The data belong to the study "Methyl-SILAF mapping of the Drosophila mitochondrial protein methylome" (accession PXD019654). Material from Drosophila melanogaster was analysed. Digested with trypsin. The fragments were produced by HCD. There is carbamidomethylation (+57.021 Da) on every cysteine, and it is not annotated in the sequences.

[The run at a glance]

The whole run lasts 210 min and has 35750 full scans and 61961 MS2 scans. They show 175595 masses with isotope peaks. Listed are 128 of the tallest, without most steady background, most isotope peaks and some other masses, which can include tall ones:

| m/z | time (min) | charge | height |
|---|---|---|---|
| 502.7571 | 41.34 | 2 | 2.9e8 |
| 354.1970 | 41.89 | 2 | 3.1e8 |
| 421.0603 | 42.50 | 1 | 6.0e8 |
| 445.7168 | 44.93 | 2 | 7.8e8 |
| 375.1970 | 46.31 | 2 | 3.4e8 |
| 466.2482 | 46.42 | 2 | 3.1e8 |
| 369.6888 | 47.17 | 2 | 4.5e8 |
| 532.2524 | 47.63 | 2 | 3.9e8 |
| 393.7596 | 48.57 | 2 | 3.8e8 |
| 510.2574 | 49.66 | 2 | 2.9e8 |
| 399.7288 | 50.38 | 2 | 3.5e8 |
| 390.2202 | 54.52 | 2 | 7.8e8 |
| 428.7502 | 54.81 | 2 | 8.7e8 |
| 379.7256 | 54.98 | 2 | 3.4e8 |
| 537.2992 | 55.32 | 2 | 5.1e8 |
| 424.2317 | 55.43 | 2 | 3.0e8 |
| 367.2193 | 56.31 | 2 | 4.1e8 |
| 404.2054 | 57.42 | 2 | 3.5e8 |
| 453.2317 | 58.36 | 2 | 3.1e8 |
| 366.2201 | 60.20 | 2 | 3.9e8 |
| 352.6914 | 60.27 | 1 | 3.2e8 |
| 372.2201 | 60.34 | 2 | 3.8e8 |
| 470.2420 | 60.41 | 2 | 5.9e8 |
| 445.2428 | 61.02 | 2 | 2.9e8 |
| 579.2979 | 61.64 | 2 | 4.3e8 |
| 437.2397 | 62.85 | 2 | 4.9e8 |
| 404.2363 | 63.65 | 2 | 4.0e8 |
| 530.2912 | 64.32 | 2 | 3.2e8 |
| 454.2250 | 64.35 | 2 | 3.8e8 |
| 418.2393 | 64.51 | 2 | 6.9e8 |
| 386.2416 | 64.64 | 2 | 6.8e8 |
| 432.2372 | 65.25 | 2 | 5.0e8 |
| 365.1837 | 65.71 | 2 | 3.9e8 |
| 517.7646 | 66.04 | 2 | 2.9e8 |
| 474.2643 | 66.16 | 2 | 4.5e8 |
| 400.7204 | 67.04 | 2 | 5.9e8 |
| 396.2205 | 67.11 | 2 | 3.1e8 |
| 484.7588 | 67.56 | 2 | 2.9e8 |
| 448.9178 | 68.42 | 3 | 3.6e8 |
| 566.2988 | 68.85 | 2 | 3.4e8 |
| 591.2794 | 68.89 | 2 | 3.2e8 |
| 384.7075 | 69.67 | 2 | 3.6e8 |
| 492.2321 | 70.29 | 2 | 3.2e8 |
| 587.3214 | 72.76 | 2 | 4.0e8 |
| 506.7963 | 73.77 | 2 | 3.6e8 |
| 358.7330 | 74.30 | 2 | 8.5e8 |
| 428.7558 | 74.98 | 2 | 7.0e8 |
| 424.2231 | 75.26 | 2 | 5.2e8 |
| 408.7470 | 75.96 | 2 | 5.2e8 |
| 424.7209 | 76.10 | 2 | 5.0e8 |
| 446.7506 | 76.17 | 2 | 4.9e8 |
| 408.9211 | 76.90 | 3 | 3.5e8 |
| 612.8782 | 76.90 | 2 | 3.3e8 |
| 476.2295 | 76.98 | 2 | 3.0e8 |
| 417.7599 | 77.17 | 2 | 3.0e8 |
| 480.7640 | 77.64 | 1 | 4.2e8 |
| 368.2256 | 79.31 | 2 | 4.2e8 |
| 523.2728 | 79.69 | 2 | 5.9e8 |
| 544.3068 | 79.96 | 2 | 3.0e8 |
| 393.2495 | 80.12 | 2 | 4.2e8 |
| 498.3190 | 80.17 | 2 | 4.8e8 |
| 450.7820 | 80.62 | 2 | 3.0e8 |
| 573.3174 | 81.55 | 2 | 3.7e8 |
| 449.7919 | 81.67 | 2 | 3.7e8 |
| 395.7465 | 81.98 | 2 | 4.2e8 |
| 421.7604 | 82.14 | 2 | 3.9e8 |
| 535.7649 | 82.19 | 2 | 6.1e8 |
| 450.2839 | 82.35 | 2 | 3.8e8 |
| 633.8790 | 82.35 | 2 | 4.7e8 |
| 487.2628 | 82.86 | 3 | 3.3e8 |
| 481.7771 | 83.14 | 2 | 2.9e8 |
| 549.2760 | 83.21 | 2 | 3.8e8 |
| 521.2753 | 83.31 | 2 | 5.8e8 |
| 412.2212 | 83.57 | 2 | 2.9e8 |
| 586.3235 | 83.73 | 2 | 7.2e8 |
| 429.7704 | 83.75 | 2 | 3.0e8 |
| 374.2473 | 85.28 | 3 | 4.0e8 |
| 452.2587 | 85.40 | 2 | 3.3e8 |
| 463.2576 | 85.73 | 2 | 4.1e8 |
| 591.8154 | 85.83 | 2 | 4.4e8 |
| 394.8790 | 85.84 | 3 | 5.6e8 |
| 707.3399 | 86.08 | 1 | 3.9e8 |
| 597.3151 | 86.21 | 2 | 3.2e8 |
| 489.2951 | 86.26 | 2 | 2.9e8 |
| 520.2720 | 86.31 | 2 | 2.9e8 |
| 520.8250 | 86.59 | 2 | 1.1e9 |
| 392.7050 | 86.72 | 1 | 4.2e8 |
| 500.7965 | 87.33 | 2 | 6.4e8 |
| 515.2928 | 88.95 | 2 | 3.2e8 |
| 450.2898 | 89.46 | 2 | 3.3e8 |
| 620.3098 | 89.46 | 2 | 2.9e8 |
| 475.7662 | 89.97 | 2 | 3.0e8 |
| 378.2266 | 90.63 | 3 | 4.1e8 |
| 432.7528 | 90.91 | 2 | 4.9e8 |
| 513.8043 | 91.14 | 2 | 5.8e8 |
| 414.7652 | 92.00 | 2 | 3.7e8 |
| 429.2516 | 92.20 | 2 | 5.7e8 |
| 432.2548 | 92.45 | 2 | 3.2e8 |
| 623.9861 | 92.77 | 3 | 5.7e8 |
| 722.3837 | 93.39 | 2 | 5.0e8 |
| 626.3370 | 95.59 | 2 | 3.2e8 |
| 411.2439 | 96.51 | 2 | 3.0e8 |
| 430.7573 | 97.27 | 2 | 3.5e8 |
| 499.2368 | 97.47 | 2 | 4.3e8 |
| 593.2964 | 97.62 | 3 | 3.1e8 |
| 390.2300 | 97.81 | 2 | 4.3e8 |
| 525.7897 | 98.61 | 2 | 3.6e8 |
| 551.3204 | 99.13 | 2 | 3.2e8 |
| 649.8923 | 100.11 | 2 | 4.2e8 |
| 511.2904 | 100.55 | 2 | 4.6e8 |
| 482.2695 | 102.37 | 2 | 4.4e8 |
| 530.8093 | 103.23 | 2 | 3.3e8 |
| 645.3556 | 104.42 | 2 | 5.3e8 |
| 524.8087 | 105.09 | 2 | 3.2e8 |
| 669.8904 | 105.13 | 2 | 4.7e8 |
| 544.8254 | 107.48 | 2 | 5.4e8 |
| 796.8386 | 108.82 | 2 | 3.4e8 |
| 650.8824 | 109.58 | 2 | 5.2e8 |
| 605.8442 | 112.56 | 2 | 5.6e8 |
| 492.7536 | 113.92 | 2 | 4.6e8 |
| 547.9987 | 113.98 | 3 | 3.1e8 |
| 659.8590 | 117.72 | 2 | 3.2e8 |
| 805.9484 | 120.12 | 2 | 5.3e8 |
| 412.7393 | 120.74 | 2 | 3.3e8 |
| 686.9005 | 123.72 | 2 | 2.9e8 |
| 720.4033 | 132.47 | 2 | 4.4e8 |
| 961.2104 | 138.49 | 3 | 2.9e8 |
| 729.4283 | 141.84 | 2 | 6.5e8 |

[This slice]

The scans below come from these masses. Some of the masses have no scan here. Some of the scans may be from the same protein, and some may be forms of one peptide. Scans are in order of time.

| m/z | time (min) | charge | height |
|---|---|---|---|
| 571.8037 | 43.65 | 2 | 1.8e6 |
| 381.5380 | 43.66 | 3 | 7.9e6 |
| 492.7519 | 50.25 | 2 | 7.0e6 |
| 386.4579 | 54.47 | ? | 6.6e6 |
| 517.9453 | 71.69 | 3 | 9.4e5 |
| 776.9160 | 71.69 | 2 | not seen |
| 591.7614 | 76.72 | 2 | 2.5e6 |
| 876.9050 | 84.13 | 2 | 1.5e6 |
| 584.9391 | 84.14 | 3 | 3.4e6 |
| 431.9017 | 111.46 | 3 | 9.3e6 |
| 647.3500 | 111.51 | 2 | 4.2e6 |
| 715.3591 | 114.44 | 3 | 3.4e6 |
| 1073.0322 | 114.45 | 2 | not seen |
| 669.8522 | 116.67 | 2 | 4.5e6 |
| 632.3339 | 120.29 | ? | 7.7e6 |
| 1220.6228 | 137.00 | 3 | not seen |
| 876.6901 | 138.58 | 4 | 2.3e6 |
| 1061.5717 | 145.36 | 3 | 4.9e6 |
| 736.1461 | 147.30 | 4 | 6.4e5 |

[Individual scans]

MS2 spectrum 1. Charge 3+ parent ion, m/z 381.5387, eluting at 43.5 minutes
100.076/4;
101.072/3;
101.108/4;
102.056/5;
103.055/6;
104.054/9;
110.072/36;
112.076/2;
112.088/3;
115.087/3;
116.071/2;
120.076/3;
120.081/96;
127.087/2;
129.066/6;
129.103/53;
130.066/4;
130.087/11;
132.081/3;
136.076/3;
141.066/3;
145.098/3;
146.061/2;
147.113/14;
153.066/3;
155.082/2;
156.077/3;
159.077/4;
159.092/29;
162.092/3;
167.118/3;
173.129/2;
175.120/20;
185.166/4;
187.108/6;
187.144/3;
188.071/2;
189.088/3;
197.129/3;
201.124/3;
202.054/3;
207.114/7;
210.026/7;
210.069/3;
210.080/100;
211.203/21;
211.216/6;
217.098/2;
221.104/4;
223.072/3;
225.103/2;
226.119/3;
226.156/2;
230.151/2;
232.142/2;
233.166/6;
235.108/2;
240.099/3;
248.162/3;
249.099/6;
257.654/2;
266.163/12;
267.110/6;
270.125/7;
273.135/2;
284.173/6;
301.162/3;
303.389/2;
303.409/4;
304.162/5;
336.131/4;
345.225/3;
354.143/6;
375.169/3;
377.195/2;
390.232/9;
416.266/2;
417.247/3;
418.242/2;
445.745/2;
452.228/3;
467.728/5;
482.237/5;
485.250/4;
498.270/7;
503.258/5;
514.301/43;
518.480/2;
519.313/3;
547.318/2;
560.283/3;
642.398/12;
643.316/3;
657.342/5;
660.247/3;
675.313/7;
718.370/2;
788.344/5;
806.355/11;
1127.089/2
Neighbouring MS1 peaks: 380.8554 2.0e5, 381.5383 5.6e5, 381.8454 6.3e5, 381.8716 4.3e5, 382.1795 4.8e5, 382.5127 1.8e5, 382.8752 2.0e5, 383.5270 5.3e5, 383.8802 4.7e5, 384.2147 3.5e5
Matched peaks:
ion	m/z
y1 +R	175.120
y2 +E	304.162
y3 +I	417.247
y4 +P	514.301
y4^2+	257.654
y5 +K	642.398
y6^2+ +H	390.232
y8^2+ +SE	498.270
b2 +FS	235.108
y7-H2O^2+	445.745
b2-H2O	217.098
a2	207.114
internal SEH-H2O	336.131
internal SEH	354.143
internal SEHK	482.237
Imm-K	101.108
Imm-E	102.056
Imm-H	110.072
Imm-R-NH3	112.088
Imm-F	120.081
Interpretation: FSEHKPIER (99%)
From: Elongation factor G, mitochondrial (mEFG1, Q9VM33)

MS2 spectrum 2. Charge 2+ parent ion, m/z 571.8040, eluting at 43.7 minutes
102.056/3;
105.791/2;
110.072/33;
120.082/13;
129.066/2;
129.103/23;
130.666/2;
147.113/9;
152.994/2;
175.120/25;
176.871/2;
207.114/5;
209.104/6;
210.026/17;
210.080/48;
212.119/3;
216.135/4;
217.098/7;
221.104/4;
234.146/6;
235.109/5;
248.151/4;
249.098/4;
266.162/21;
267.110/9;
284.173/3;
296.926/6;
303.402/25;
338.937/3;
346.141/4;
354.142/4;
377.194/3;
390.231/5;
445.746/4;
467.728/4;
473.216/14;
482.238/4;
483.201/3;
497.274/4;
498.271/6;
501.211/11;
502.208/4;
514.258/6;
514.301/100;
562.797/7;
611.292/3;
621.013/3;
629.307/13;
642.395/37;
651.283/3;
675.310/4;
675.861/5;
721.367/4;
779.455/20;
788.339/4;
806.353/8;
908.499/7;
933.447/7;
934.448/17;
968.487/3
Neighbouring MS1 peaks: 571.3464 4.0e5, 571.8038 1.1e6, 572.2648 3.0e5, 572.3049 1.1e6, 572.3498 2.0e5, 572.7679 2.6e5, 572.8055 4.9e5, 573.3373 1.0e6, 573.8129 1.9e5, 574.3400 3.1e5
Same neutral mass as scan 1, in a different charge state and at about the same time. The peaks in common include that scan's b2, y1, y4, y5, y6^2+ and y8^2+.
Matched peaks:
ion	m/z
y1 +R	175.120
y4 +PIE	514.301
y5 +K	642.395
y6 +H	779.455
y6^2+	390.231
y7 +E	908.499
y8^2+ +S	498.271
b2 +FS	235.109
b4 +EH	501.211
b5 +K	629.307
b8 +PIE	968.487
y4-NH3	497.274
y7-H2O^2+	445.746
b2-H2O	217.098
b3-H2O	346.141
b4-H2O	483.201
b5-H2O	611.292
a2	207.114
a4	473.216
parent-H2O^2+	562.797
internal EH-H2O	249.098
internal HK	266.162
internal EH	267.110
internal SEH	354.142
internal SEHK	482.238
Imm-E	102.056
Imm-H	110.072
Imm-F	120.082
Interpretation: FSEHKPIER (99%)
From: Elongation factor G, mitochondrial (mEFG1, Q9VM33)

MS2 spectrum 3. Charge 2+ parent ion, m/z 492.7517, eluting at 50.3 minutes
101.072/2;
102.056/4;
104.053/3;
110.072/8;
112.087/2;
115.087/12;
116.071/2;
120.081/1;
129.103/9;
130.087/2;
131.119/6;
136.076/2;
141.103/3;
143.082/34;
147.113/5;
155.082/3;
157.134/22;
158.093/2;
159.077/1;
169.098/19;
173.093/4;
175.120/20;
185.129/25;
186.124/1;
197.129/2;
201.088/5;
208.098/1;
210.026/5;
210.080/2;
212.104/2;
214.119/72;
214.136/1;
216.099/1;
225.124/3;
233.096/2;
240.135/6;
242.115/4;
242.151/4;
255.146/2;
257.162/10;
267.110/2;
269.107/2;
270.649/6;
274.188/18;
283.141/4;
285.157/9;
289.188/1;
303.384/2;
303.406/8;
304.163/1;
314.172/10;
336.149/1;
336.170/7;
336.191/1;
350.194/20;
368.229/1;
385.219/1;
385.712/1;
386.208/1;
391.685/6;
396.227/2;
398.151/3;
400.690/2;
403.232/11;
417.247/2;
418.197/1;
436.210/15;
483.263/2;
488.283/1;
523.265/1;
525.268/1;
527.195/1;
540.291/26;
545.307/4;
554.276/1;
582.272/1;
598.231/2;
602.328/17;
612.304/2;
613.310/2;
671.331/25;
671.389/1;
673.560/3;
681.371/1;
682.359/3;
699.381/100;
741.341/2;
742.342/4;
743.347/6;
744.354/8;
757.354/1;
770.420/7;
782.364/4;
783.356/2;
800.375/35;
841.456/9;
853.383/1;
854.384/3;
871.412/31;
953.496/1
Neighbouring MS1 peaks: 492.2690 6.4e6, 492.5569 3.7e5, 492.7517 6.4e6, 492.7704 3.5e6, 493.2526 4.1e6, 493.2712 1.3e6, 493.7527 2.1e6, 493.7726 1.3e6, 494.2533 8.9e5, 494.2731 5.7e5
Matched peaks:
ion	m/z
y1 +R	175.120
y2 +V	274.188
y3 +E	403.232
y4 +H	540.291
y4^2+	270.649
y5 +M	671.331
y5^2+	336.170
y6 +E	800.375
y6^2+	400.690
y7 +A	871.412
y7^2+	436.210
b2 +IA	185.129
b3 +E	314.172
b5 +MH	582.272
y1-NH3	158.093
y2-NH3	257.162
y3-H2O	385.219
y3-NH3	386.208
y4-NH3	523.265
y6-H2O	782.364
y6-H2O^2+	391.685
y7-NH3	854.384
a2	157.134
a5	554.276
internal EMH	398.151
internal EMHE	527.195
Imm-E	102.056
Imm-M	104.053
Imm-H	110.072
Imm-R-NH3	112.087
Interpretation: IAEMHEVR (99%)
From: Elongation factor G, mitochondrial (mEFG1, Q9VM33)

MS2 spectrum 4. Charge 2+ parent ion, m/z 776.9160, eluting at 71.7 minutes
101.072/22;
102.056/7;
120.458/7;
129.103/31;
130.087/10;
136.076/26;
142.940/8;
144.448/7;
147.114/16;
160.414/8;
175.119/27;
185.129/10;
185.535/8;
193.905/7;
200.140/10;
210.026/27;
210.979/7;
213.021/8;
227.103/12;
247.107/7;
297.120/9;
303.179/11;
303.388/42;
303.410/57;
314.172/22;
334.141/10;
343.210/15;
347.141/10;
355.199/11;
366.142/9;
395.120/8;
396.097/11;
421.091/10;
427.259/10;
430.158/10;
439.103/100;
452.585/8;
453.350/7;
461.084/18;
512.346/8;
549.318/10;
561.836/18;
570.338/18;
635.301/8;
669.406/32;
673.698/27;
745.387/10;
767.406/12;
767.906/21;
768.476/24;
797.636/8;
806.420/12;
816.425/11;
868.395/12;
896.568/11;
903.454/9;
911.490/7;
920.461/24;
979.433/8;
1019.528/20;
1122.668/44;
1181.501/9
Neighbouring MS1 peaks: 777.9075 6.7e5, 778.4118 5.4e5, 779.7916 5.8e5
Matched peaks:
ion	m/z
y1 +R	175.119
y3 +PA	343.210
y5 +LN	570.338
y6 +V	669.406
y7 +V	768.476
y8 +K	896.568
y10 +PE	1122.668
y10^2+	561.836
b4	430.158
b3-H2O	297.120
a1	102.056
parent-H2O^2+	767.406
parent-NH3^2+	767.906
internal PEK	355.199
Imm-Q	101.072
Interpretation: EGQDPEKVVLNPAR picked at isotope +1 (99%)
From: Elongation factor G, mitochondrial (mEFG1, Q9VM33)

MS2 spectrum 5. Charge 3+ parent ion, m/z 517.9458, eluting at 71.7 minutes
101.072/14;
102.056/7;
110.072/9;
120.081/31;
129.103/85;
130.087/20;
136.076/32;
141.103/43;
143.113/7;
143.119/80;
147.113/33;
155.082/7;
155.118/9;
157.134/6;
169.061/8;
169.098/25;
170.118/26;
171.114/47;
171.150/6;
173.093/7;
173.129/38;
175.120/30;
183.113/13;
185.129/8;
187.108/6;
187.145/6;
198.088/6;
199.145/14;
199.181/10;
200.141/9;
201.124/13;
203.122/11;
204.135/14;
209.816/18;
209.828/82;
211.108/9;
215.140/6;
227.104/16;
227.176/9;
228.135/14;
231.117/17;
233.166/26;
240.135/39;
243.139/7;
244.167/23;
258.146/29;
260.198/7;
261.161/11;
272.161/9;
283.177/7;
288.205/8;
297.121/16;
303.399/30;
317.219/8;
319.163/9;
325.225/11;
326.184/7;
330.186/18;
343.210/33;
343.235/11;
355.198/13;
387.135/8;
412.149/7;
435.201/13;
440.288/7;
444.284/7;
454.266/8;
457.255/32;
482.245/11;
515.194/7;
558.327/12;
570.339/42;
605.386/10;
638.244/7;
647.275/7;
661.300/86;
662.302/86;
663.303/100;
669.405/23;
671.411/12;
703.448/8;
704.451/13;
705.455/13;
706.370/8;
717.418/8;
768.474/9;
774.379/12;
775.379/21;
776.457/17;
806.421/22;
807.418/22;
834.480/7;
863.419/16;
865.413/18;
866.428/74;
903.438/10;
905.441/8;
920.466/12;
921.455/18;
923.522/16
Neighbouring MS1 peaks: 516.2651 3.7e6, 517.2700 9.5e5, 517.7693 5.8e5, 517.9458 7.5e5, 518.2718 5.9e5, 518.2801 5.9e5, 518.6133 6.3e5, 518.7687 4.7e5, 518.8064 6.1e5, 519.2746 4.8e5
Matched peaks:
ion	m/z
y1 +R	175.120
y3 +PA	343.210
y4 +N	457.255
y5 +L	570.339
y6 +V	669.405
y7 +V	768.474
y3-NH3	326.184
b2-H2O	169.061
b3-H2O	297.121
b4-H2O	412.149
b6-H2O	638.244
b8-H2O	865.413
a1	102.056
Imm-Q	101.072
Interpretation: EGQDPEKVVLNPAR (90%)
From: Elongation factor G, mitochondrial (mEFG1, Q9VM33)

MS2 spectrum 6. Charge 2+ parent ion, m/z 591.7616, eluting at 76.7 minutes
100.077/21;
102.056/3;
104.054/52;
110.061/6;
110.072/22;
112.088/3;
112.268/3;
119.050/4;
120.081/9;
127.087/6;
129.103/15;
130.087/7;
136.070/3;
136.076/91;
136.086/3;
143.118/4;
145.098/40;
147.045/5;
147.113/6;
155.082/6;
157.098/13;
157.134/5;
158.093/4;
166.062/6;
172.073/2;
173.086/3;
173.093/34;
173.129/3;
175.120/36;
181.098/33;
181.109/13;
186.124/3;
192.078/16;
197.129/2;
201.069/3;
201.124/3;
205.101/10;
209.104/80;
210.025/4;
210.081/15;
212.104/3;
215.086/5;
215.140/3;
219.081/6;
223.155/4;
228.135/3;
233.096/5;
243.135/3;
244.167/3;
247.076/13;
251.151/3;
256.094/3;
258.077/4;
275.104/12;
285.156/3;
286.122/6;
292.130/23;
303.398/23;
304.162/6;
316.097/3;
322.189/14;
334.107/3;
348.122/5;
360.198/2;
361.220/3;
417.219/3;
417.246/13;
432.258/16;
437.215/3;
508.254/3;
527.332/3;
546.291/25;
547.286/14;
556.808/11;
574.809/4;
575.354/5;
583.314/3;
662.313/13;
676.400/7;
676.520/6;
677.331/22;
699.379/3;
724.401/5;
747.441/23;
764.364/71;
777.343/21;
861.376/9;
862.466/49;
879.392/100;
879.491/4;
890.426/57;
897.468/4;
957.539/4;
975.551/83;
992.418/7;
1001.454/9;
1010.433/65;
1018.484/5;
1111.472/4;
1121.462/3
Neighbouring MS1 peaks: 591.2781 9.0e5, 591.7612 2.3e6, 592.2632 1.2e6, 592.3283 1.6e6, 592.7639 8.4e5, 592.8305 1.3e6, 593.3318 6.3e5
Matched peaks:
ion	m/z
y1 +R	175.120
y2 +E	304.162
y3 +L	417.246
y4 +E	546.291
y5 +M	677.331
y6 +S	764.364
y7 +D	879.392
y8 +M	1010.433
y9 +T	1111.472
b2 +AT	173.093
y1-NH3	158.093
y7-H2O	861.376
y8-H2O	992.418
b2-H2O	155.082
b3-H2O	286.122
a2	145.098
internal MDS-H2O	316.097
internal MDS	334.107
internal TMD	348.122
Imm-E	102.056
Imm-M	104.054
Imm-R-NH3	112.088
Interpretation: ATMDSMELER (99%)
From: Elongation factor G, mitochondrial (mEFG1, Q9VM33)

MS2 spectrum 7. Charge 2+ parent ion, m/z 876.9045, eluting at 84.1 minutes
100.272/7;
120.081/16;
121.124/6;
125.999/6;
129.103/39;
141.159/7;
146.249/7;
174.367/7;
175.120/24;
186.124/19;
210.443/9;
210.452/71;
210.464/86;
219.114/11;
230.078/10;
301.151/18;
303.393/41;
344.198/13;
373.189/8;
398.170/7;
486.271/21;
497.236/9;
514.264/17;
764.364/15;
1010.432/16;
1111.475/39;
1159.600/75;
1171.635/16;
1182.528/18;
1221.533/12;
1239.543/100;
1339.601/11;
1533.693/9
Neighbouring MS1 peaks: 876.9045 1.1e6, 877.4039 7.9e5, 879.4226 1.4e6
Relative to scan 6, the neutral mass is about 570.29 Da heavier. The peaks in common include scan 6's y1, y6, y8 and y9.
Matched peaks:
ion	m/z
y1 +R	175.120
y6	764.364
y8 +MD	1010.432
y9 +T	1111.475
y10 +A	1182.528
y11 +G	1239.543
b2 +GK	186.124
b3 +D	301.151
b5 +NV	514.264
y11-H2O	1221.533
b4-NH3	398.170
b5-NH3	497.236
a5	486.271
Interpretation: GKDNVGATMDSMELER (99%)
From: Elongation factor G, mitochondrial (mEFG1, Q9VM33)

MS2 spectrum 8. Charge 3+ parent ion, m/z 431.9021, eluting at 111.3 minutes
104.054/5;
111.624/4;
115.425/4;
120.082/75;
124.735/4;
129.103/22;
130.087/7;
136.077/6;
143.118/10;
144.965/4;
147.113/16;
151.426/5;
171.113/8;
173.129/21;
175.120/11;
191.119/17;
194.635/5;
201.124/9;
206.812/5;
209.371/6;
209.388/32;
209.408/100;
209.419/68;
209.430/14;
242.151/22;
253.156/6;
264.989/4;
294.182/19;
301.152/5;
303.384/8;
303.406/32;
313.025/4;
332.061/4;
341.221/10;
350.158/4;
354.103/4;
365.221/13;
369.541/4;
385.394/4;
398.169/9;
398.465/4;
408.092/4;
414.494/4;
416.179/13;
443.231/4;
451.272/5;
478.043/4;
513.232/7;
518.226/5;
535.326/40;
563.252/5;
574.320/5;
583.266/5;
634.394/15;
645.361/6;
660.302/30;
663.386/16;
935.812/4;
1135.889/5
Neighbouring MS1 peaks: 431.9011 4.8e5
Matched peaks:
ion	m/z
y1 +K	147.113
y2 +F	294.182
y3 +A	365.221
y5 +GL	535.326
y6 +V	634.394
b3 +DGK	301.152
b4 +D	416.179
b5 +P	513.232
b6 +F	660.302
y1-H2O	129.103
y1-NH3	130.087
b4-H2O	398.169
internal GLA	242.151
internal VGLA	341.221
Imm-F	120.082
Interpretation: DGKDPFVGLAFK (99%)
From: Elongation factor G, mitochondrial (mEFG1, Q9VM33)

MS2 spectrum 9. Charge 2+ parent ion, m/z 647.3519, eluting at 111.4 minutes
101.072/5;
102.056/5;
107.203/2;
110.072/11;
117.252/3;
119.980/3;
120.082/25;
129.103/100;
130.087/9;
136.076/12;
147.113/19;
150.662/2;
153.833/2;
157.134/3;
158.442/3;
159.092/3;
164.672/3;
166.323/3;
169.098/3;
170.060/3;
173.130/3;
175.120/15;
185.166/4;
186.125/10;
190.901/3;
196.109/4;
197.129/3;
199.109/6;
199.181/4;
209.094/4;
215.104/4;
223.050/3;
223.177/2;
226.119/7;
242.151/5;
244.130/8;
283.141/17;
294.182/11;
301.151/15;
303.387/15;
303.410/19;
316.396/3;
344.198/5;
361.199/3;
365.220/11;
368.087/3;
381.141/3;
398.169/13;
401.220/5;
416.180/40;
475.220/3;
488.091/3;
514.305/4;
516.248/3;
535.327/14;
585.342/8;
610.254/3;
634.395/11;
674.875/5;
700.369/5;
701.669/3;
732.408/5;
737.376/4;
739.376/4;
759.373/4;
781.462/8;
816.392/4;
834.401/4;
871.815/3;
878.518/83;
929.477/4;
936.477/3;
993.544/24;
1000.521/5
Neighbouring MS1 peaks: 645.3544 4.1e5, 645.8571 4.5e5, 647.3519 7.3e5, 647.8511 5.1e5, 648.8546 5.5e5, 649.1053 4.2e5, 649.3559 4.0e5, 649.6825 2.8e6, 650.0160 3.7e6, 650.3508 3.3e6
Same neutral mass as scan 8, in a different charge state and at about the same time. The peaks in common include scan 8's b3, b4, y1, y2, y3, y5 and y6.
Matched peaks:
ion	m/z
y1 +K	147.113
y2 +F	294.182
y3 +A	365.220
y5 +GL	535.327
y6 +V	634.395
y7 +F	781.462
y8 +P	878.518
y9 +D	993.544
b3 +DGK	301.151
b4 +D	416.180
b7 +PFV	759.373
b8 +G	816.392
b9 +L	929.477
b10 +A	1000.521
y1-H2O	129.103
y1-NH3	130.087
b3-H2O	283.141
b4-H2O	398.169
internal GK	186.125
internal GLA	242.151
internal KD	244.130
internal PFV	344.198
internal PFVG	401.220
internal PFVGL	514.305
internal PFVGLA	585.342
Imm-F	120.082
Interpretation: DGKDPFVGLAFK (99%)
From: Elongation factor G, mitochondrial (mEFG1, Q9VM33)

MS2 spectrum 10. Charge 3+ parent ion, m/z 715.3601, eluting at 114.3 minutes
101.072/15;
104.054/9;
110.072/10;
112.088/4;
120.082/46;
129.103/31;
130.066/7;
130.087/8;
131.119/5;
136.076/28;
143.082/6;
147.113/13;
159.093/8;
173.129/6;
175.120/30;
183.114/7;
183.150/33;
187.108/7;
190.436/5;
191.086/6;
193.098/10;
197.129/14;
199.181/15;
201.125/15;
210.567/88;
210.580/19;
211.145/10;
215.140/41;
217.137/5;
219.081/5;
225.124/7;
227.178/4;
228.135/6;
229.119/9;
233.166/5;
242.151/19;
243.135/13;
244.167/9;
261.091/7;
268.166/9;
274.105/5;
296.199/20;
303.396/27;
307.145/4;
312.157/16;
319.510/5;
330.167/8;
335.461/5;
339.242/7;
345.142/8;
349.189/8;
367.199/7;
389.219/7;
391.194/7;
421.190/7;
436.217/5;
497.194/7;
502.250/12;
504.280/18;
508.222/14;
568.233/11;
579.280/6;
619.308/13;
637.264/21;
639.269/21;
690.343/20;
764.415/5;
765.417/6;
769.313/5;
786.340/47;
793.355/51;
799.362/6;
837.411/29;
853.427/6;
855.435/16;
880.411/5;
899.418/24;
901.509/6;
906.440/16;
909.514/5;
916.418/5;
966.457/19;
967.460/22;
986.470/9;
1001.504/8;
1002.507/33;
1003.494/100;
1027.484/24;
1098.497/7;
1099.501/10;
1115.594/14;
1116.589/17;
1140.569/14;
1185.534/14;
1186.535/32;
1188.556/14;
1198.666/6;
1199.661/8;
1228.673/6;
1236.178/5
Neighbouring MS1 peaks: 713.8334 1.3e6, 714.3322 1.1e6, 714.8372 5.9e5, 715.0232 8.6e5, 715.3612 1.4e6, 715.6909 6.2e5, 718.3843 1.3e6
Matched peaks:
ion	m/z
y1 +K	147.113
y2 +C	307.145
y3 +N	421.190
y4 +S	508.222
y5 +E	637.264
y7 +GV	793.355
y8 +I	906.440
y9 +P	1003.494
y9^2+	502.250
b4	497.194
b5 +A	568.233
b6 +A	639.269
b7 +F	786.340
b8 +I	899.418
b9 +Q	1027.484
b10 +L	1140.569
b11^2+ +P	619.308
y1-H2O	129.103
y1-NH3	130.087
y9-NH3	986.470
b7-NH3	769.313
b16-NH3^2+	853.427
internal PIG	268.166
internal FIQ	389.219
Imm-Q	101.072
Imm-M	104.054
Imm-H	110.072
Imm-F	120.082
Interpretation: MNHNAAFIQLPIGVESNCK picked at isotope +1 (99%)
From: Elongation factor G, mitochondrial (mEFG1, Q9VM33)

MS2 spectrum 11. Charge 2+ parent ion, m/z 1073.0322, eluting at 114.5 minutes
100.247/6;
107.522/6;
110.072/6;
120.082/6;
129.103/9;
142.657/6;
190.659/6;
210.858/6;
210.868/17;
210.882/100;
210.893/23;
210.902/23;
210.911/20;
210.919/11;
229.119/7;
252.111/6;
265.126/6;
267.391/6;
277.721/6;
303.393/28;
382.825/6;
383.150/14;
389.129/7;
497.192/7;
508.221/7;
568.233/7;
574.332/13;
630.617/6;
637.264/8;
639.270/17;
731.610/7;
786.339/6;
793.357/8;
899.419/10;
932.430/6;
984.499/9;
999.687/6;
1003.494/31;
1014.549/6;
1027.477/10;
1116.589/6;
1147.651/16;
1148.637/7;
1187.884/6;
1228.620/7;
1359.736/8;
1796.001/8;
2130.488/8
Matched peaks:
ion	m/z
y4	508.221
y5 +E	637.264
y7 +GV	793.357
y9 +PI	1003.494
y10 +L	1116.589
b3 +MNH	383.150
b4 +N	497.192
b5 +A	568.233
b6 +A	639.270
b7 +F	786.339
b8 +I	899.419
b9 +Q	1027.477
y1-H2O	129.103
Imm-H	110.072
Imm-F	120.082
Interpretation: MNHNAAFIQLPIGVESNCK picked at isotope +2 (99%)
From: Elongation factor G, mitochondrial (mEFG1, Q9VM33)

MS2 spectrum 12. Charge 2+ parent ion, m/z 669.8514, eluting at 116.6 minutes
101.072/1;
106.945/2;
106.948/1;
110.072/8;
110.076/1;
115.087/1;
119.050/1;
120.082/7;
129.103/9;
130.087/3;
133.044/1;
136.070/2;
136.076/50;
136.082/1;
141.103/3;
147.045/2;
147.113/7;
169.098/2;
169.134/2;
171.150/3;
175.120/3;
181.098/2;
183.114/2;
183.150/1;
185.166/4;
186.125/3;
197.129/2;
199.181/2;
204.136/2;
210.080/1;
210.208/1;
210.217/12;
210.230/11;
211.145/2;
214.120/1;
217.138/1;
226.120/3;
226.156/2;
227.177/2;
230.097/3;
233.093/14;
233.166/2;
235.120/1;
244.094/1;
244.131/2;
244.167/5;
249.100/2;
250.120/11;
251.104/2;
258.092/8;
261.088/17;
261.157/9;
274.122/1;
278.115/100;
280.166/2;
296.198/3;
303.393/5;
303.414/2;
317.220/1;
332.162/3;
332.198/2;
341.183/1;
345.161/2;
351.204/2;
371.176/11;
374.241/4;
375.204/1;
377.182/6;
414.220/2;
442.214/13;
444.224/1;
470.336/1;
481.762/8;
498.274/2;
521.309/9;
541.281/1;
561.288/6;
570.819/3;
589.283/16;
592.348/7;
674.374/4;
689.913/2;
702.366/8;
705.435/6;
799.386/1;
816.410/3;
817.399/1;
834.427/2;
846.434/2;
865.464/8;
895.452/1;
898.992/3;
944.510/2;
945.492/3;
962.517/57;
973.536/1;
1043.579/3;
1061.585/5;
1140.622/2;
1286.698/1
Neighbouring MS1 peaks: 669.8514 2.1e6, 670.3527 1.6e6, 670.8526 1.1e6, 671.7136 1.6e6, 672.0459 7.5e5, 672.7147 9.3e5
Matched peaks:
ion	m/z
y1 +K	147.113
y2 +N	261.157
y3 +I	374.241
y4 +F	521.309
y5 +A	592.348
y6 +L	705.435
y7 +C	865.464
y8 +P	962.517
y8^2+	481.762
y9 +V	1061.585
b2 +YN	278.115
b3 +V	377.182
y1-H2O	129.103
y1-NH3	130.087
y2-NH3	244.131
y8-NH3	945.492
b2-NH3	261.088
a2	250.120
internal VP-CO	169.134
internal NV-CO	186.125
internal VP	197.129
internal NV	214.120
internal PC-CO	230.097
internal PC	258.092
internal CL	274.122
internal LAF	332.198
internal CLA	345.161
internal PCL	371.176
internal FIN	375.204
internal PCLA	442.214
internal PCLAF	589.283
internal PCLAFI	702.366
Imm-F	120.082
Imm-C(cam)	133.044
Imm-Y	136.076
Interpretation: YNVPCLAFINK (99%)
From: Elongation factor G, mitochondrial (mEFG1, Q9VM33)

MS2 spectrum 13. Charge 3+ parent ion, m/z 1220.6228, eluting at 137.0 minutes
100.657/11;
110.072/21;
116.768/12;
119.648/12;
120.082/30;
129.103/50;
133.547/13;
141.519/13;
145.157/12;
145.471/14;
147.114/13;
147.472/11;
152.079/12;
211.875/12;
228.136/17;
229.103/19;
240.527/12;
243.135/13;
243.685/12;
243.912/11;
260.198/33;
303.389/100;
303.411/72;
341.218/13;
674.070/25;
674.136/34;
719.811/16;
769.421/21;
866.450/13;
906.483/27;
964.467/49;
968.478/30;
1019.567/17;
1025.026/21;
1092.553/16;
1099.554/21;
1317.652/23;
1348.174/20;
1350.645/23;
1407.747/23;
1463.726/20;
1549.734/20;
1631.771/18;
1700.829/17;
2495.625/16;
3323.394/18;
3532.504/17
Matched peaks:
ion	m/z
y1 +K	147.114
y2 +I	260.198
y8	964.467
y9 +K	1092.553
y11 +EE	1350.645
y12 +L	1463.726
b6	769.421
b7 +H	906.483
b8 +L	1019.567
b17^2+	968.478
b18^2+ +L	1025.026
b23^2+	1348.174
y1-H2O	129.103
b15-H2O^2+	866.450
Imm-H	110.072
Imm-F	120.082
Interpretation: RQELIEHLSNADETLGELFLEEKPFTEDDIK picked at isotope +1 (90%)
From: Elongation factor G, mitochondrial (mEFG1, Q9VM33)

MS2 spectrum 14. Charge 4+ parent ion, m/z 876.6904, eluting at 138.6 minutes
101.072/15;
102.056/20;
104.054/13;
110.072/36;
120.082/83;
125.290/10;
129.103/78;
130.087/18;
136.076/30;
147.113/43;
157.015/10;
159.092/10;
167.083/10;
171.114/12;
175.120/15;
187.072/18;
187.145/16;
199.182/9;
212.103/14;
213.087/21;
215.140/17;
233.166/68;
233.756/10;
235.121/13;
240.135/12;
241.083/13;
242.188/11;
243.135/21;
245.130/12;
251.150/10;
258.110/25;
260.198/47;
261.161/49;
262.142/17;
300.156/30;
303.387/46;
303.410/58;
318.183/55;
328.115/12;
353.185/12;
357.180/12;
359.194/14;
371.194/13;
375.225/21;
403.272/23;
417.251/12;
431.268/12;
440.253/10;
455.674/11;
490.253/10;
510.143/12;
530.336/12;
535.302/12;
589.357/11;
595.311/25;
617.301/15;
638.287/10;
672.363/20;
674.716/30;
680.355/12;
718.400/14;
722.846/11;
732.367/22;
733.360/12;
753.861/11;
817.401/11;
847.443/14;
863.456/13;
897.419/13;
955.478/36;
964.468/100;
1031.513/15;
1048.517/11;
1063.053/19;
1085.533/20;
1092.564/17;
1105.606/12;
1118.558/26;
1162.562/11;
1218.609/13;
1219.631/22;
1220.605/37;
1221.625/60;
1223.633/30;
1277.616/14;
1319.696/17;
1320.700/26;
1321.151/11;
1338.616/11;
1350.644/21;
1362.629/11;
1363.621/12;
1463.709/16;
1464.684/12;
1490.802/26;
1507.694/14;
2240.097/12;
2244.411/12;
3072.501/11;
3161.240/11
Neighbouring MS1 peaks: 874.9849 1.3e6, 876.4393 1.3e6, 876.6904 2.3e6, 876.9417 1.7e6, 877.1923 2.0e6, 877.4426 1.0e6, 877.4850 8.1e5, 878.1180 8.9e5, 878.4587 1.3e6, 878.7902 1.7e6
Matched peaks:
ion	m/z
y1 +K	147.113
y2 +I	260.198
y3 +D	375.225
y4 +D	490.253
y8	964.468
y9 +K	1092.564
y11 +EE	1350.644
y12^2+ +L	732.367
y16^2+	955.478
y22^2+	1277.616
b2 +QE	258.110
b3 +L	371.194
y1-H2O	129.103
y1-NH3	130.087
y2-H2O	242.188
b2-NH3	241.083
b3-H2O	353.185
b5-H2O	595.311
b6-NH3	733.360
b10-H2O	1118.558
b12-H2O	1362.629
a1	101.072
internal LGE	300.156
Imm-E	102.056
Imm-H	110.072
Imm-F	120.082
b12-H2O 13C	1363.621
Interpretation: QELIEHLSN[+0.9840]ADETLGELFLEEKPFTEDDIK (60%) / QELIEHLSNADETLGELFLEEKPFTEDDIK picked at isotope +1 (30%)
Deamidation and a 13C precursor both add about 1 Da.
From: Elongation factor G, mitochondrial (mEFG1, Q9VM33)

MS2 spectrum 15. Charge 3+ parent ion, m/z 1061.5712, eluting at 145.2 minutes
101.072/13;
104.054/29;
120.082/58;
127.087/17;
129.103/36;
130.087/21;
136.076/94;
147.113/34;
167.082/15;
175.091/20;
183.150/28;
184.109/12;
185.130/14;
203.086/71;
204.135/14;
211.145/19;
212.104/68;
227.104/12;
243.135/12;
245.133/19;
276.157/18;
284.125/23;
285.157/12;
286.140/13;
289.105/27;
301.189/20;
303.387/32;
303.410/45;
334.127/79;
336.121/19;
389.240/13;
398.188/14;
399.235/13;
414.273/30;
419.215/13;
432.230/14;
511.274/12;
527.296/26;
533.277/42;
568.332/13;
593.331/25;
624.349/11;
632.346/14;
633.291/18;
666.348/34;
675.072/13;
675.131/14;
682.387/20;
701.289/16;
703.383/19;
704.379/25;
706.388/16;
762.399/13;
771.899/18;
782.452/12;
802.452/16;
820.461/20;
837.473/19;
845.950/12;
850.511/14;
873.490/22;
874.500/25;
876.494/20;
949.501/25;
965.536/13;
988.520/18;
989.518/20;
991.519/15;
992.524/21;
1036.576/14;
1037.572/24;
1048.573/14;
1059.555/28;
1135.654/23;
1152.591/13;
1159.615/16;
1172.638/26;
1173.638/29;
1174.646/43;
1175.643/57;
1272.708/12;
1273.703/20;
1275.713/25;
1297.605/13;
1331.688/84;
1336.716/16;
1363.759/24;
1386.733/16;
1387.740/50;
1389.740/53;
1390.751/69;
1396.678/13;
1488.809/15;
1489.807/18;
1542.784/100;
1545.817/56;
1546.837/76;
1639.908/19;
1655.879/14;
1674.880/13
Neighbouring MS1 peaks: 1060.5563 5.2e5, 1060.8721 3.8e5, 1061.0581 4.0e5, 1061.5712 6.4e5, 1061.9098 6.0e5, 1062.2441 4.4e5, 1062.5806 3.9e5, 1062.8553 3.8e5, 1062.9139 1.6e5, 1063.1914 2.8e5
Matched peaks:
ion	m/z
y1 +K	147.113
y2 +E	276.157
y3 +I	389.240
y5 +GF	593.331
y7 +NL	820.461
y8 +E	949.501
y9 +V	1048.573
y12 +PGE	1331.688
y12^2+	666.348
y14 +PN	1542.784
y14^2+	771.899
y15 +L	1655.879
b4	399.235
b5 +Q	527.296
b6 +P	624.349
b8 +LL	850.511
b9 +D	965.536
b10 +A	1036.576
b11 +V	1135.654
b11^2+	568.332
b13 +LD	1363.759
b13^2+	682.387
b15 +YL	1639.908
y1-H2O	129.103
y1-NH3	130.087
y7-H2O	802.452
y10-H2O	1159.615
internal PGE	284.125
internal GVQ	285.157
internal DAV	286.140
Imm-Q	101.072
Imm-F	120.082
Imm-Y	136.076
b10 13C	1037.572
Interpretation: NKGVQPLLDAVLDYLPNPGEVENLGFIEK picked at isotope +1 (99%)
From: Elongation factor G, mitochondrial (mEFG1, Q9VM33)

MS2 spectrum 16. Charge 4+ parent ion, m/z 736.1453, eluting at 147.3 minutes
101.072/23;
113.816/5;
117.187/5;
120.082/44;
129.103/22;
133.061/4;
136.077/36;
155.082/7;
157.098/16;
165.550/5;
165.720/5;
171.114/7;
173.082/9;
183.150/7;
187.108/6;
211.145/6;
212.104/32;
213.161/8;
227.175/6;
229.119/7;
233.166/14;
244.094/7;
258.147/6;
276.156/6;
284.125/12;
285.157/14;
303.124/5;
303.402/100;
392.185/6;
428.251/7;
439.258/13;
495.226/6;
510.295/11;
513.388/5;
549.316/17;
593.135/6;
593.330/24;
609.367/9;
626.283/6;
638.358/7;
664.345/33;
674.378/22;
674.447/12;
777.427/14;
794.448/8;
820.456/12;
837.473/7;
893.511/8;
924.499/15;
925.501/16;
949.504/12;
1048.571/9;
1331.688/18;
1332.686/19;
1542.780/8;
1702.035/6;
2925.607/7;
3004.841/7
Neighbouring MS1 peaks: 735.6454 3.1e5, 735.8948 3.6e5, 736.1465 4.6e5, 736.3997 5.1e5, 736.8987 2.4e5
Matched peaks:
ion	m/z
y2 +EK	276.156
y5 +GFI	593.330
y7 +NL	820.456
y8 +E	949.504
y9 +V	1048.571
y12 +PGE	1331.688
y14 +PN	1542.780
b2 +GV	157.098
b3 +Q	285.157
b8	794.448
b9 +V	893.511
y2-H2O	258.147
a2	129.103
internal PGE	284.125
internal LDY	392.185
internal PLLD	439.258
internal PLLDA	510.295
internal PLLDAV	609.367
internal PGEVEN	626.283
Imm-Q	101.072
Imm-F	120.082
Imm-Y	136.077
y12 13C	1332.686
Interpretation: GVQPLLDAVLDYLPNPGEVENLGFIEK picked at isotope +2 (90%)
From: Elongation factor G, mitochondrial (mEFG1, Q9VM33)

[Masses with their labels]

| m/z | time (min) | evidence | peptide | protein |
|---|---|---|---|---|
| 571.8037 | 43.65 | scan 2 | FSEHKPIER | mEFG1 |
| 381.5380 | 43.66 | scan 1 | FSEHKPIER | mEFG1 |
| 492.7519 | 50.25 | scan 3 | IAEMHEVR | mEFG1 |
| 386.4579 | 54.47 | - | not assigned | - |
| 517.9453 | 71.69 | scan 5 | EGQDPEKVVLNPAR | mEFG1 |
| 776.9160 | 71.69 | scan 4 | EGQDPEKVVLNPAR picked at isotope +1 | mEFG1 |
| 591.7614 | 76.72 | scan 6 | ATMDSMELER | mEFG1 |
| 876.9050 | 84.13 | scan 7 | GKDNVGATMDSMELER | mEFG1 |
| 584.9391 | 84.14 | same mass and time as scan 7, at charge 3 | GKDNVGATMDSMELER | mEFG1 |
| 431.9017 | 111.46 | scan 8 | DGKDPFVGLAFK | mEFG1 |
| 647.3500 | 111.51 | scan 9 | DGKDPFVGLAFK | mEFG1 |
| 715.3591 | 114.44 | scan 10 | MNHNAAFIQLPIGVESNCK picked at isotope +1 | mEFG1 |
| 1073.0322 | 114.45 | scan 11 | MNHNAAFIQLPIGVESNCK picked at isotope +2 | mEFG1 |
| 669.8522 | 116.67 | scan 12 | YNVPCLAFINK | mEFG1 |
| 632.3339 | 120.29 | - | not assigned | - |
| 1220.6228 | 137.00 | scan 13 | RQELIEHLSNADETLGELFLEEKPFTEDDIK picked at isotope +1 | mEFG1 |
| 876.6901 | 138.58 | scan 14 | QELIEHLSN[+0.9840]ADETLGELFLEEKPFTEDDIK (uncertain) | mEFG1 |
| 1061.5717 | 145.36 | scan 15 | NKGVQPLLDAVLDYLPNPGEVENLGFIEK picked at isotope +1 | mEFG1 |
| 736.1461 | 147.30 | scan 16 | GVQPLLDAVLDYLPNPGEVENLGFIEK picked at isotope +2 | mEFG1 |

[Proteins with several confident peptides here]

- Scans 1, 2, 3, 4, 5, 6, 7, 8, 9, 10, 11, 12, 13, 14, 15 and 16: 12 peptides of Elongation factor G, mitochondrial (mEFG1, Q9VM33). These scans cover residues 33-41, 69-92, 161-171, 190-208, 246-276 and 299-353 of its 745 residues.